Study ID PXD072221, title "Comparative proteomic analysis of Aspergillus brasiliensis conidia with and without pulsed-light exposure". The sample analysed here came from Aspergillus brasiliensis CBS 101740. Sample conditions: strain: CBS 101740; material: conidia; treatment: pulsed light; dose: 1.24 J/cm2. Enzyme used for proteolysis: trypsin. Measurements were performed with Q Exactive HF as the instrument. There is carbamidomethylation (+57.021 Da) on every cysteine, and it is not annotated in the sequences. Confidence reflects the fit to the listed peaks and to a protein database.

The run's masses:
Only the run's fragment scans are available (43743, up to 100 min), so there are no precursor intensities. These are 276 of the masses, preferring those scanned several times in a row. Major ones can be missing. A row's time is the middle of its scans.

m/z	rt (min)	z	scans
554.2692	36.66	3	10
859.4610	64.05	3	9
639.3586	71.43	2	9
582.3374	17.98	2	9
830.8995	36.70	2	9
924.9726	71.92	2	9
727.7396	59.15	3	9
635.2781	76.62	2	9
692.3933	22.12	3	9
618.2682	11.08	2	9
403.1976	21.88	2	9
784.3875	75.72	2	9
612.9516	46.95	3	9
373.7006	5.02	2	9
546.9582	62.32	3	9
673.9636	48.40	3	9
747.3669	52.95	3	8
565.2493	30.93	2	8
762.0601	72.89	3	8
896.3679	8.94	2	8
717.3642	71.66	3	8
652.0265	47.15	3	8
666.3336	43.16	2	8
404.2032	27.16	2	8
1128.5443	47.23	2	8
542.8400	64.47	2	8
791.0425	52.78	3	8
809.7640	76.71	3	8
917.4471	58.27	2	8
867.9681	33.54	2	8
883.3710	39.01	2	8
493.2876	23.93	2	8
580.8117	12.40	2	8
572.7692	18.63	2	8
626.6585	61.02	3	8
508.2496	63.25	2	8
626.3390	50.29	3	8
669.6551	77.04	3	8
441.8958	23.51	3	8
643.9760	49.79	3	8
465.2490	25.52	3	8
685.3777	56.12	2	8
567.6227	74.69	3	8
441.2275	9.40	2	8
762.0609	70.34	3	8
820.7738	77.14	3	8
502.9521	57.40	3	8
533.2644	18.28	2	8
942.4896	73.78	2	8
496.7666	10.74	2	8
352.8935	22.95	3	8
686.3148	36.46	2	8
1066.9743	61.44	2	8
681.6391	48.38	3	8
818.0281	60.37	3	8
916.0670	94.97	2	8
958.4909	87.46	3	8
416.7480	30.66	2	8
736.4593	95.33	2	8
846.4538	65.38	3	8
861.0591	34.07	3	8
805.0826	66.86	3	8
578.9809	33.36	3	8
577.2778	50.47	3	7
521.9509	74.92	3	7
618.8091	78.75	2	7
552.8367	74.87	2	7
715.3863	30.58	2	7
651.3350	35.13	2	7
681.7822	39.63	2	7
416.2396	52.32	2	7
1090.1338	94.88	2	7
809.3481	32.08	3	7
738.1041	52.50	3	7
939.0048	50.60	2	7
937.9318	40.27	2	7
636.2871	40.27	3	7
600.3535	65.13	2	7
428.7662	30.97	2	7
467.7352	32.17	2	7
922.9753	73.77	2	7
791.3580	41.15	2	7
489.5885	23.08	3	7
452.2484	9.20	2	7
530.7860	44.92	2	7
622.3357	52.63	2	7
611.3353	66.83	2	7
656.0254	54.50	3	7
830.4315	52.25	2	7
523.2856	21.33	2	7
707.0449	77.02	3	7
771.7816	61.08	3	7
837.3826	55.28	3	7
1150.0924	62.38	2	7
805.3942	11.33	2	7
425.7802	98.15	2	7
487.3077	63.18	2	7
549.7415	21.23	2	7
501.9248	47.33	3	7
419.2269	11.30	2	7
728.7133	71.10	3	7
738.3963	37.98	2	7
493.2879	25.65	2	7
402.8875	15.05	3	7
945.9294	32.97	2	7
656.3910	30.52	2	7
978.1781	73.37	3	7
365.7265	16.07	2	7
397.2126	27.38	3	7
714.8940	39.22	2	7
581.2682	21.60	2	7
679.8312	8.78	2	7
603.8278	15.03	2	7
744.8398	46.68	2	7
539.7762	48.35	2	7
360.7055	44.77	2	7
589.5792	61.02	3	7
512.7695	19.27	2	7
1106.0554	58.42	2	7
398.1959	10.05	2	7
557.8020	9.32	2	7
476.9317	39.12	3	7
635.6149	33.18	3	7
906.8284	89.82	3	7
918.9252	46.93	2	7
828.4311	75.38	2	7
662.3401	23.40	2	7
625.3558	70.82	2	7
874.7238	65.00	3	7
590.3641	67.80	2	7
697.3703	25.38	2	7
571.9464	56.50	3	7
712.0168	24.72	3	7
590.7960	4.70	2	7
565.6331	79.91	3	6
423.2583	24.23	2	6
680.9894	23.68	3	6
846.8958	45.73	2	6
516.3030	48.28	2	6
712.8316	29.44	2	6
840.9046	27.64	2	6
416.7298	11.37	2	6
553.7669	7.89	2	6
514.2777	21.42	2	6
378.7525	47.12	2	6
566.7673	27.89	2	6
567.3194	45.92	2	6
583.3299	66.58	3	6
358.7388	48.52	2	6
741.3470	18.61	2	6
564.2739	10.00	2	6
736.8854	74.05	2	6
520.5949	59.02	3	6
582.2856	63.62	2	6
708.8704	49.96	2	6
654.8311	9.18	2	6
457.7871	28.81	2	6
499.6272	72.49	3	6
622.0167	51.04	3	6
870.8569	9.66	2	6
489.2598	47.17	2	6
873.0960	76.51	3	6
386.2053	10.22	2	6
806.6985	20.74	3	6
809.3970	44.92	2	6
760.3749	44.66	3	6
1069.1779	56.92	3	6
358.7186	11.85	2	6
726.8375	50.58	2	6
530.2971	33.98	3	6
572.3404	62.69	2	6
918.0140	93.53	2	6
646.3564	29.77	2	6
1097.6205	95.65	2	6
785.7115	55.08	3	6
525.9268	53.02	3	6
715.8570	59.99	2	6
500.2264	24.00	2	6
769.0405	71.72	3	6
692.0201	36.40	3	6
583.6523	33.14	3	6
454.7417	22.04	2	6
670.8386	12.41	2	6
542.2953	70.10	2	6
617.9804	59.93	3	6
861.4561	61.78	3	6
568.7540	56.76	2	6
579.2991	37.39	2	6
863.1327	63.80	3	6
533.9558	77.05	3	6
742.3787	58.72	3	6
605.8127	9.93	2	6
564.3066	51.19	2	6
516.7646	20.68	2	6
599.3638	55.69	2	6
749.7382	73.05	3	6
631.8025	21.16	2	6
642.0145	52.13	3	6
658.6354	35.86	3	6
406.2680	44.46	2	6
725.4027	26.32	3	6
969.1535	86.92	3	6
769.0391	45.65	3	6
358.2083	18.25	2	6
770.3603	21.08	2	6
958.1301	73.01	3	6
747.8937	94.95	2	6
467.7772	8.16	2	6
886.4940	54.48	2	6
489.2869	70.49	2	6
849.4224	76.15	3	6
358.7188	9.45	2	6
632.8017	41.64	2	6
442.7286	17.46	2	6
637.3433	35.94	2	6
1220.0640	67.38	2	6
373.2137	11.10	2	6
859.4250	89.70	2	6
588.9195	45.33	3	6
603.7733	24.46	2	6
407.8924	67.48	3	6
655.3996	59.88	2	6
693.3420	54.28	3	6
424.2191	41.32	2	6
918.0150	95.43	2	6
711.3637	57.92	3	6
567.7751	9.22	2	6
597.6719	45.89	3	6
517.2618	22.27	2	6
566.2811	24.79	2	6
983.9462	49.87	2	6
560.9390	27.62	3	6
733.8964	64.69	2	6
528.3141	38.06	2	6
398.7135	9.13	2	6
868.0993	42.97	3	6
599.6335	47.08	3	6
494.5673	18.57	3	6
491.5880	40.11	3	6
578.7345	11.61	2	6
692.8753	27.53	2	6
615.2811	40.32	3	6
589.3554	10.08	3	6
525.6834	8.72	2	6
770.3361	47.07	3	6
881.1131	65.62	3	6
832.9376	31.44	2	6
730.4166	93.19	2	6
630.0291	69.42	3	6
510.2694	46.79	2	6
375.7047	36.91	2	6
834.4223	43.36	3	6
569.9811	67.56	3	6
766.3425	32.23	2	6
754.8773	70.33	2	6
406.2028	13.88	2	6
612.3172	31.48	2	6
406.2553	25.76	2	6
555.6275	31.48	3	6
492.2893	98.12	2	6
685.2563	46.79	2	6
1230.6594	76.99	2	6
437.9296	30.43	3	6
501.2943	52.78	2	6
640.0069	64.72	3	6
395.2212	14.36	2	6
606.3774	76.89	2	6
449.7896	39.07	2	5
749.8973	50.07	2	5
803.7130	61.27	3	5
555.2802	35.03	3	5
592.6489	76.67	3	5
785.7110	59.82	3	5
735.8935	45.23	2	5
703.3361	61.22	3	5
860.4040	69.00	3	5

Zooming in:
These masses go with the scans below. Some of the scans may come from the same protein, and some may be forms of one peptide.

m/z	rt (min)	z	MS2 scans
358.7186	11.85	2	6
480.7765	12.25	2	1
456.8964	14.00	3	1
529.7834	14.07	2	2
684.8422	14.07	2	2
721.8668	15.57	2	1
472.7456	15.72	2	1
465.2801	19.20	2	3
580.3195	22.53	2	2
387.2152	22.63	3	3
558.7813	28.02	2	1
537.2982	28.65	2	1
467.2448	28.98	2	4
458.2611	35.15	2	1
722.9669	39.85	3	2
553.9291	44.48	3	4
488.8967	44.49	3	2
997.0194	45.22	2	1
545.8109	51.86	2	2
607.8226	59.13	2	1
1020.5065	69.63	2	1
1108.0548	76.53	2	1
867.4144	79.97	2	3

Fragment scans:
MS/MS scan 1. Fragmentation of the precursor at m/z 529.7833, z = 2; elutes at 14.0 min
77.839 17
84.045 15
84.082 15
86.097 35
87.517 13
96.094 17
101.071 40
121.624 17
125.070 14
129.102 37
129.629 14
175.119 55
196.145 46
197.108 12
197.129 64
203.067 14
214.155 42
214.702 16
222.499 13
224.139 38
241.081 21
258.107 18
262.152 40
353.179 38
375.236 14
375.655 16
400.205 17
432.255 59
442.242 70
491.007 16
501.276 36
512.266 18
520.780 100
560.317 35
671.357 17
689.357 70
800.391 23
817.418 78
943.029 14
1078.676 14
Fragment annotation:
175.119: y_1
262.152: y_2
375.236: y_3
432.255: y_4
560.317: y_5
689.357: y_6
817.418: y_7
800.391: y_7-NH3
400.205: y_7-H2O 2+
224.139: b_2-H2O
353.179: b_3-NH3
101.071: a_1
214.155: a_2
520.780: p-H2O 2+
258.107: internal QE
84.045: imm(E-H2O)
86.097: imm(L/I)
What it could be:
  QLQEQGISR 0.99

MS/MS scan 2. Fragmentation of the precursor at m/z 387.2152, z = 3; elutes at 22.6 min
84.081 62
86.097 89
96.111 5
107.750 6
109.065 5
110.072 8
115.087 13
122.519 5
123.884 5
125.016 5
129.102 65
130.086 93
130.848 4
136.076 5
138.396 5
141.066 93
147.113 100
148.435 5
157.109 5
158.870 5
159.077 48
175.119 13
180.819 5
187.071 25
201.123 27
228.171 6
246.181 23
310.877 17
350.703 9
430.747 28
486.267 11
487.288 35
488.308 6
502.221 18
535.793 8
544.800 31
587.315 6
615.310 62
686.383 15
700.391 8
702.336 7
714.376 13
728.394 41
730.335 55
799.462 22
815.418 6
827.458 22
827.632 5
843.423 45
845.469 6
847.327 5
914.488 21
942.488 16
Fragment annotation:
147.113: y_1
246.181: y_2
488.308: y_4
430.747: y_7 2+
487.288: y_8 2+
544.800: y_9 2+
187.071: b_2
129.102: y_1-H2O
130.086: y_1-NH3
228.171: y_2-H2O
535.793: y_9-H2O 2+
159.077: a_2
486.267: internal DITR
84.081: imm(K-NH3)
86.097: imm(L/I)
What it could be:
  ADITRDELVK 0.99

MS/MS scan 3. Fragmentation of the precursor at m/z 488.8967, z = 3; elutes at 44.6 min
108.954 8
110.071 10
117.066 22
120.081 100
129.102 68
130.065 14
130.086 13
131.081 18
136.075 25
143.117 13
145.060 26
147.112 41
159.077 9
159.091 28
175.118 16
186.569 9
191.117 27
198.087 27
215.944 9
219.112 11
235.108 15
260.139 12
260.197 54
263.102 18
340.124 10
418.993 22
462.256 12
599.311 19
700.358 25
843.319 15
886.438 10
Fragment annotation:
147.112: y_1
260.197: y_2
462.256: y_4
599.311: y_5
700.358: y_6
886.438: y_7
145.060: b_2
129.102: y_1-H2O
130.086: y_1-NH3
198.087: b_3-H2O
117.066: a_2
131.081: internal SA-CO
159.077: internal SA
191.117: internal AF-CO
219.112: internal AF
235.108: internal FD-CO
263.102: internal FD
340.124: internal HSD
110.071: imm(H)
120.081: imm(F)
159.091: imm(W)
What it could be:
  GSAFDTWTHSDLK 0.99

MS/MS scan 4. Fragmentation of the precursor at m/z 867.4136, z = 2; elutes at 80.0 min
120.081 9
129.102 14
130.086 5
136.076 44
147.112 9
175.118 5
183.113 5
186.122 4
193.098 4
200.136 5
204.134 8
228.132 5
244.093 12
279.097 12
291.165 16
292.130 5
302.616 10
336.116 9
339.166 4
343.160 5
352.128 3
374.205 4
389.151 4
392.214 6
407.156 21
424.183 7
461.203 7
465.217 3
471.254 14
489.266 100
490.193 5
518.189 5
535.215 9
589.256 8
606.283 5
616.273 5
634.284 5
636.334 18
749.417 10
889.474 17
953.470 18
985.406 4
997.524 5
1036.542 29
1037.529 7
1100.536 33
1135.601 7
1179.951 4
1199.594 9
Fragment annotation: no assignments
What it could be: no peptide assigned

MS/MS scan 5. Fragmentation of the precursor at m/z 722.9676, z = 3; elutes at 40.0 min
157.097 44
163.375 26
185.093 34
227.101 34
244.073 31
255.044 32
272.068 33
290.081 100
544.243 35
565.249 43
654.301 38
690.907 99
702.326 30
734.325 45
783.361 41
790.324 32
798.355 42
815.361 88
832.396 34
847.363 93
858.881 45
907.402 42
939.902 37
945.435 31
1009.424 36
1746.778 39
Fragment annotation:
1009.424: y_8
654.301: y_12 2+
734.325: y_13 2+
847.363: y_15 2+
290.081: b_2
945.435: y_8-CH4SO
790.324: y_14-NH3 2+
815.361: y_15-CH4SO 2+
272.068: b_2-H2O
What it could be:
  ECPSPECGAGIFM[+15.9949]AAM[+15.9949]HNR 0.90

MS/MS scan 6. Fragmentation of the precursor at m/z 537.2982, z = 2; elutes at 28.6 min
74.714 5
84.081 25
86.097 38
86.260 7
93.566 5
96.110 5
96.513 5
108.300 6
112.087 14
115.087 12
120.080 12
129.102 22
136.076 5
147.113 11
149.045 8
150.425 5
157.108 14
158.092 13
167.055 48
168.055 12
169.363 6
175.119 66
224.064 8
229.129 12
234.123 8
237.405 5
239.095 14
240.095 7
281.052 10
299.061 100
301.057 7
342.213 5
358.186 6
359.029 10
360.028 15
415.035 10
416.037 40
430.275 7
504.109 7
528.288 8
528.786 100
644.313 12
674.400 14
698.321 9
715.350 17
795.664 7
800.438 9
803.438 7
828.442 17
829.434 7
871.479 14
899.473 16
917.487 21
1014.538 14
Fragment annotation:
175.119: y_1
430.275: y_4
674.400: y_6
803.438: y_7
917.487: y_8
644.313: b_5
715.350: b_6
358.186: b_6 2+
828.442: b_7
899.473: b_8
157.108: y_1-H2O
158.092: y_1-NH3
229.129: y_2-NH3
342.213: y_3-NH3
698.321: b_6-NH3
800.438: a_7
871.479: a_8
528.288: p-H2O 2+
528.786: p-NH3 2+
86.097: imm(L/I)
112.087: imm(R-NH3)
What it could be:
  RNELMALAR 0.99

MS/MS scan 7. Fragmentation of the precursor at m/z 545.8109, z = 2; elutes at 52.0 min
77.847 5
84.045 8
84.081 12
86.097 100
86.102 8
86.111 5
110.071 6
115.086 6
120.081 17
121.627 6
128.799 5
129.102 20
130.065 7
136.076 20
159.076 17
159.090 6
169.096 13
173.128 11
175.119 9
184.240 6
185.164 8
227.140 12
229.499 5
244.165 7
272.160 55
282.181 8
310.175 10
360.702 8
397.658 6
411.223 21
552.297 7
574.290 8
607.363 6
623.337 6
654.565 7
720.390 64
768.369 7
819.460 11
Fragment annotation:
310.175: y_2
552.297: y_4
623.337: y_5
720.390: y_6
360.702: y_6 2+
819.460: y_7
159.076: b_2
272.160: b_3
129.102: y_1-H2O
244.165: a_3
169.096: internal PA
282.181: internal PAL
411.223: internal PALE
84.045: imm(E-H2O)
84.081: imm(K-NH3)
86.097: imm(L/I)
136.076: imm(Y)
What it could be:
  TGLVPALEYK 0.99

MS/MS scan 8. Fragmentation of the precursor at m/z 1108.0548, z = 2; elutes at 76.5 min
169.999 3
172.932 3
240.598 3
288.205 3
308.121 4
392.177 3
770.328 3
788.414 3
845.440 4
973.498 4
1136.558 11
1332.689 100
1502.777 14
Fragment annotation:
288.205: y_2
788.414: y_7
845.440: y_8
973.498: y_9
1136.558: y_10
1332.689: y_12
1502.777: y_14
770.328: b_7
308.121: internal SYG
392.177: internal YLD
What it could be:
  AYLDSYGIPVYQGSGINELR 0.90

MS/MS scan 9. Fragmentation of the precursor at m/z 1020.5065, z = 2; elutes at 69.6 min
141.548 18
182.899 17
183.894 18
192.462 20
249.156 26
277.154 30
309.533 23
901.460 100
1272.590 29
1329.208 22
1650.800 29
Fragment annotation:
901.460: y_7
1650.800: y_13
277.154: b_2
249.156: a_2
What it could be:
  YLLTYNEEIPCEQLVR 0.60
  something else 0.40

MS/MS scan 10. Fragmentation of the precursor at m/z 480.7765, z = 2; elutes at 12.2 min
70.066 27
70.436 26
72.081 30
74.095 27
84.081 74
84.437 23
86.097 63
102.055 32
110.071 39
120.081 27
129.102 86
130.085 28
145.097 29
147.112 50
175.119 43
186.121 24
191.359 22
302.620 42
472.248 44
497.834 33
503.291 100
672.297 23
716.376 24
Fragment annotation: no assignments
What it could be: no peptide assigned

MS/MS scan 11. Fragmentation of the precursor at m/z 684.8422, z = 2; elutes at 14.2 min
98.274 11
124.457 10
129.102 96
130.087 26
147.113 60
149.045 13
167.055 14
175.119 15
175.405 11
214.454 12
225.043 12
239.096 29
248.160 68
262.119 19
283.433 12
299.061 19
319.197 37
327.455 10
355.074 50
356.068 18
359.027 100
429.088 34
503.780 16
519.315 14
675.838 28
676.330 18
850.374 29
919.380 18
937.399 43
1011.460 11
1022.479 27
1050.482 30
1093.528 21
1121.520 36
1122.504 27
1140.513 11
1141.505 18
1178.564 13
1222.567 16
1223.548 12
Fragment annotation:
147.113: y_1
248.160: y_2
319.197: y_3
519.315: y_5
850.374: b_7
937.399: b_8
1050.482: b_9
1121.520: b_10
1222.567: b_11
129.102: y_1-H2O
130.087: y_1-NH3
919.380: b_8-H2O
1093.528: a_10
675.838: p-H2O 2+
676.330: p-NH3 2+
What it could be:
  SARENYESIATK 0.90

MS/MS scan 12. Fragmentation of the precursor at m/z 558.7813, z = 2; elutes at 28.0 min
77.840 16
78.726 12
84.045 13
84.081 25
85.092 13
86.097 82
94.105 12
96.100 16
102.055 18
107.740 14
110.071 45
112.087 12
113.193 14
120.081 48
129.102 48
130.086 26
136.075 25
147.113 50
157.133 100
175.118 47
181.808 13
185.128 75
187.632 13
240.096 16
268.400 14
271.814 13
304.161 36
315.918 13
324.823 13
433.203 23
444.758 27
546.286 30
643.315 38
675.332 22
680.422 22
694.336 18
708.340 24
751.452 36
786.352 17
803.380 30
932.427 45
Fragment annotation:
175.118: y_1
304.161: y_2
433.203: y_3
546.286: y_4
675.332: y_5
803.380: y_6
932.427: y_7
185.128: b_2
786.352: y_6-NH3
157.133: a_2
84.045: imm(E-H2O)
86.097: imm(L/I)
102.055: imm(E)
112.087: imm(R-NH3)
What it could be:
  ALEQEIEER 0.99

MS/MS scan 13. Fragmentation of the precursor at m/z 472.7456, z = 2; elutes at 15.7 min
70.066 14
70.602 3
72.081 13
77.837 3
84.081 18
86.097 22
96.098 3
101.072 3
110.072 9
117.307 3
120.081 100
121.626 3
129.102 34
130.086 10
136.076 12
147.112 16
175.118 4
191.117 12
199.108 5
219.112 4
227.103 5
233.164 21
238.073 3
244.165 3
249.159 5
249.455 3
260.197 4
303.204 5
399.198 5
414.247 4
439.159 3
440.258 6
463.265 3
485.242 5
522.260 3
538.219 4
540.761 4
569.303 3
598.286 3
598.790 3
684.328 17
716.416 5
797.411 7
Fragment annotation:
147.112: y_1
303.204: y_3
440.258: y_4
569.303: y_5
684.328: y_6
797.411: y_7
129.102: y_1-H2O
130.086: y_1-NH3
233.164: a_2
439.159: internal DEHG
72.081: imm(V)
84.081: imm(K-NH3)
86.097: imm(L/I)
110.072: imm(H)
120.081: imm(F)
What it could be:
  FLDEHGVK 0.99

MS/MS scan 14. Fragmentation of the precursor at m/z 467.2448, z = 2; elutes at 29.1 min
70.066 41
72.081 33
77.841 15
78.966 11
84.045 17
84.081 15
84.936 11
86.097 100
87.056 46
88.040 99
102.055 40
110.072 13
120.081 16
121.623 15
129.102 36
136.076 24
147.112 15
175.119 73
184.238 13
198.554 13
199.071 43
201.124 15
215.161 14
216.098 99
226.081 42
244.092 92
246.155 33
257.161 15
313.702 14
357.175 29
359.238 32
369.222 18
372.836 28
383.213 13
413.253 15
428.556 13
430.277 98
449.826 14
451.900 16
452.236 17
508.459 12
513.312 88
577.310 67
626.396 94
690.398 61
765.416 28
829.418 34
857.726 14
Fragment annotation:
175.119: y_1
246.155: y_2
359.238: y_3
430.277: y_4
577.310: y_5
690.398: y_6
244.092: b_2
357.175: b_3
413.253: y_4-NH3
513.312: y_5-CH4SO
626.396: y_6-CH4SO
226.081: b_2-H2O
87.056: a_1
216.098: a_2
84.045: imm(E-H2O)
86.097: imm(L/I)
102.055: imm(E)
What it could be:
  NELM[+15.9949]ALAR 0.99

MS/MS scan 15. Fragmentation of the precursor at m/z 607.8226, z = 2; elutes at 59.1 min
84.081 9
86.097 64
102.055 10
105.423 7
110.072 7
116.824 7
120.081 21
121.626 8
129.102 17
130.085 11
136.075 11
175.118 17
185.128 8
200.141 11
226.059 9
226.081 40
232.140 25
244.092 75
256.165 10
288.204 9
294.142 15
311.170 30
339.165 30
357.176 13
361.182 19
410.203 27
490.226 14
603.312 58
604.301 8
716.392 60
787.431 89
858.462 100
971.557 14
Fragment annotation:
175.118: y_1
232.140: y_2
361.182: y_3
490.226: y_4
603.312: y_5
716.392: y_6
787.431: y_7
858.462: y_8
971.557: y_9
244.092: b_2
357.176: b_3
226.081: b_2-H2O
339.165: b_3-H2O
410.203: b_4-H2O
102.055: a_1
185.128: internal IA
256.165: internal IAA
86.097: imm(L/I)
What it could be:
  ENIAALIEEGR 0.99

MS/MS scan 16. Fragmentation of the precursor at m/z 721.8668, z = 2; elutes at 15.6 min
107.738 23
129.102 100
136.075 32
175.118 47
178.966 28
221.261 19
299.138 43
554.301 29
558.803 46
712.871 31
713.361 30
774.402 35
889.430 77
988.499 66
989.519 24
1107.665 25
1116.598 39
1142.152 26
Fragment annotation:
175.118: y_1
774.402: y_7
889.430: y_8
988.499: y_9
1116.598: y_10
558.803: y_10 2+
554.301: b_4
299.138: a_2
712.871: p-H2O 2+
713.361: p-NH3 2+
136.075: imm(Y)
What it could be:
  YYKVDGDGKIER 0.90

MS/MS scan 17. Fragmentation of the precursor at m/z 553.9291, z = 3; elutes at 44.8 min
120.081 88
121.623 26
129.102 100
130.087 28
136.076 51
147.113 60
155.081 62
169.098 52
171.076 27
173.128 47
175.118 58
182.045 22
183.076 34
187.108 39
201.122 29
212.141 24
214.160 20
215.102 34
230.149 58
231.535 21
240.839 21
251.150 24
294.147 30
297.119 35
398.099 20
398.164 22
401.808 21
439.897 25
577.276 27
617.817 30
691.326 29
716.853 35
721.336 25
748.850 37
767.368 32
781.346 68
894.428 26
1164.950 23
Fragment annotation: no assignments
What it could be: no confident match

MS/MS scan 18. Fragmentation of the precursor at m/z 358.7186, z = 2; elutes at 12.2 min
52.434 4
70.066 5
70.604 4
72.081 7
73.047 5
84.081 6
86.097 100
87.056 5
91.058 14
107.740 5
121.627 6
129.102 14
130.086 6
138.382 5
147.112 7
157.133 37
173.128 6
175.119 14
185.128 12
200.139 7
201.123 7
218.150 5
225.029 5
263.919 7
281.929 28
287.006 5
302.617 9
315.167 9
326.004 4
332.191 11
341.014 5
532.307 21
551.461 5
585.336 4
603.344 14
Fragment annotation:
147.112: y_1
218.150: y_2
332.191: y_3
532.307: y_5
603.344: y_6
185.128: b_2
129.102: y_1-H2O
130.086: y_1-NH3
200.139: y_2-H2O
201.123: y_2-NH3
315.167: y_3-NH3
585.336: y_6-H2O
157.133: a_2
84.081: imm(K-NH3)
86.097: imm(L/I)
87.056: imm(N)
What it could be:
  LASLNAK 0.95

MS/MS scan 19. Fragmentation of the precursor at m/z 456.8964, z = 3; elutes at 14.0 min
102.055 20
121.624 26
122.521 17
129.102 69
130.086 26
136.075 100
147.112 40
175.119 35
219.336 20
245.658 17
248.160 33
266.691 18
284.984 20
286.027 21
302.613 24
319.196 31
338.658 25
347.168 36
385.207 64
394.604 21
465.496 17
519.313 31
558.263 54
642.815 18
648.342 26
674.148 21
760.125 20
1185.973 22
Same neutral mass as scan 11, in a different charge state and at about the same time. Shared peaks include scan 11's y_1, y_2, y_3 and y_5.
Fragment annotation:
147.112: y_1
248.160: y_2
319.196: y_3
519.313: y_5
558.263: b_5
129.102: y_1-H2O
130.086: y_1-NH3
102.055: imm(E)
136.075: imm(Y)
What it could be:
  SARENYESIATK 0.90

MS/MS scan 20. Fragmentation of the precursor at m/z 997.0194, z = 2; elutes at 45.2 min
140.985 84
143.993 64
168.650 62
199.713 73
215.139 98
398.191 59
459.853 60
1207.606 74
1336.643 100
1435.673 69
Fragment annotation:
1207.606: y_11
1336.643: y_12
215.139: b_2
What it could be:
  TITLEVESSDTIDNVKTK 0.60
  something else 0.40

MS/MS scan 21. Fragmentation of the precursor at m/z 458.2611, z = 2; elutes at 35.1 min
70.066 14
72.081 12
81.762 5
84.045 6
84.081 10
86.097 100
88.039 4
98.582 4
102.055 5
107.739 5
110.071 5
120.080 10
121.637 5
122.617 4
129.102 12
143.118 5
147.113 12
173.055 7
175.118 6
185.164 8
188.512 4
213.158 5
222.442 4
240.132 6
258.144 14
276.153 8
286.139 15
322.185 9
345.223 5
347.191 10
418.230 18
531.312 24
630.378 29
Fragment annotation:
147.113: y_1
276.153: y_2
347.191: y_3
418.230: y_4
531.312: y_5
630.378: y_6
173.055: b_2
286.139: b_3
129.102: y_1-H2O
88.039: a_1
258.144: a_3
185.164: internal IV-CO
213.158: internal IV
72.081: imm(V)
84.045: imm(E-H2O)
84.081: imm(K-NH3)
86.097: imm(L/I)
102.055: imm(E)
What it could be:
  DGIVLAAEK 0.99

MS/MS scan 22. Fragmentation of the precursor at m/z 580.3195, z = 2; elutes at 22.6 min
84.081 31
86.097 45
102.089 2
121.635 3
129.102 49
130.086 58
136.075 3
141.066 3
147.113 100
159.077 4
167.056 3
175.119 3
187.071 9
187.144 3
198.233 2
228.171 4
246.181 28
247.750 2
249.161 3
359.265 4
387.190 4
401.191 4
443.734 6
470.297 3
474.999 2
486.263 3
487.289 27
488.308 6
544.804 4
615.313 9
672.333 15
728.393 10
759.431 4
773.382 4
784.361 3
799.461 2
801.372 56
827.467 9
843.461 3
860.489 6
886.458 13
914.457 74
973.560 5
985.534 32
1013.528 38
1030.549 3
Same neutral mass as scan 2, in a different charge state and at about the same time. Shared peaks include that scan's b_2, y_1, y_2, y_4, y_8 2+ and y_9 2+.
Fragment annotation:
147.113: y_1
246.181: y_2
359.265: y_3
488.308: y_4
759.431: y_6
860.489: y_7
973.560: y_8
487.289: y_8 2+
544.804: y_9 2+
187.071: b_2
672.333: b_6
801.372: b_7
401.191: b_7 2+
914.457: b_8
1013.528: b_9
129.102: y_1-H2O
130.086: y_1-NH3
228.171: y_2-H2O
470.297: y_4-H2O
843.461: y_7-NH3
159.077: a_2
773.382: a_7
886.458: a_8
985.534: a_9
84.081: imm(K-NH3)
86.097: imm(L/I)
What it could be:
  ADITRDELVK 0.99

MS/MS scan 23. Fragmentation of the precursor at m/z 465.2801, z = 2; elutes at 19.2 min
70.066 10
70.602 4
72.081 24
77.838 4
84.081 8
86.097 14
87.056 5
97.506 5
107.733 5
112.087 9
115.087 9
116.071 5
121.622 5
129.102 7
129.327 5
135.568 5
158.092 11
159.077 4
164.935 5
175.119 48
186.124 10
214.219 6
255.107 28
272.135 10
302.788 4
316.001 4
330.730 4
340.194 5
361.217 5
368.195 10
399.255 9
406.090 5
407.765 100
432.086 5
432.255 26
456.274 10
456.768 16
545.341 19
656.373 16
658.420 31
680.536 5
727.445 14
Fragment annotation:
175.119: y_1
361.217: y_3
432.255: y_4
545.341: y_5
658.420: y_6
407.765: y_7 2+
272.135: b_2
656.373: b_6
158.092: y_1-NH3
399.255: y_7-NH3 2+
255.107: b_2-NH3
368.195: b_3-NH3
456.274: p-H2O 2+
456.768: p-NH3 2+
159.077: internal AS
72.081: imm(V)
86.097: imm(L/I)
112.087: imm(R-NH3)
What it could be:
  DRLIASVR 0.99

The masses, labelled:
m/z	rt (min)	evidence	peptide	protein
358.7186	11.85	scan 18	LASLNAK	Stress response protein ish1 (A0A1L9UJN0)
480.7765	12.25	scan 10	unassigned	-
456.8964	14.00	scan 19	SARENYESIATK	Stress response protein ish1 (A0A1L9UJN0)
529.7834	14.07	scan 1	QLQEQGISR	Glutathione S-transferase (A0A1L9UJC9)
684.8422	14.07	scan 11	SARENYESIATK	Stress response protein ish1 (A0A1L9UJN0)
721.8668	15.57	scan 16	YYKVDGDGKIER	Ubiquitin-like domain-containing protein (A0A1L9UX45)
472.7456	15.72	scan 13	FLDEHGVK	Stress response protein ish1 (A0A1L9UJN0)
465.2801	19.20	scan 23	DRLIASVR	Stress response protein ish1 (A0A1L9UJN0)
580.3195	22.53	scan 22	ADITRDELVK	Stress response protein ish1 (A0A1L9UJN0)
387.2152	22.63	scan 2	ADITRDELVK	Stress response protein ish1 (A0A1L9UJN0)
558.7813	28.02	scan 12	ALEQEIEER	PWWP domain-containing protein (A0A1L9UIT6)
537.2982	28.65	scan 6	RNELMALAR	Stress response protein ish1 (A0A1L9UJN0)
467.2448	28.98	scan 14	NELM[+15.9949]ALAR	Stress response protein ish1 (A0A1L9UJN0)
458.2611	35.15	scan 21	DGIVLAAEK	Proteasome subunit alpha type (A0A1L9V270)
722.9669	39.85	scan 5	ECPSPECGAGIFM[+15.9949]AAM[+15.9949]HNR	Ubiquitin-like domain-containing protein (A0A1L9UX45)
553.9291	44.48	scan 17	unassigned	-
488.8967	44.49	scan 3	GSAFDTWTHSDLK	Stress response protein ish1 (A0A1L9UJN0)
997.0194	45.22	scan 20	TITLEVESSDTIDNVKTK (uncertain)	a variant or close relative of Ubiquitin-like domain-containing protein (A0A1L9UX45), if the peptide is right
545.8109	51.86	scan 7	TGLVPALEYK	Glutathione S-transferase (A0A1L9UJC9)
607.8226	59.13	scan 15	ENIAALIEEGR	Glutathione S-transferase (A0A1L9UJC9)
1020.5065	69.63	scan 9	YLLTYNEEIPCEQLVR (uncertain)	Proteasome subunit alpha type (A0A1L9V270), if the peptide is right
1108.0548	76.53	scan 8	AYLDSYGIPVYQGSGINELR	Stress response protein ish1 (A0A1L9UJN0)
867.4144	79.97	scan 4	unassigned	-

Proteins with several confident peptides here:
- Scans 1, 7 and 15: 3 peptides of Glutathione S-transferase (ASPBRDRAFT_126401, A0A1L9UJC9). These scans cover residues 52-70 and 195-205 of its 205 residues.
- Scans 2, 3, 6, 8, 11, 13, 14, 18, 19, 22 and 23: 9 peptides of Stress response protein ish1 (ASPBRDRAFT_125142, A0A1L9UJN0). These scans cover residues 124-135, 174-181, 186-192, 225-232, 239-247, 373-382 and 415-447 of its 527 residues.
- Scans 5 and 16: 2 peptides of Ubiquitin-like domain-containing protein (ASPBRDRAFT_117870, A0A1L9UX45). These scans cover residues 105-116 and 120-138 of its 154 residues. Scan 20 may belong here too.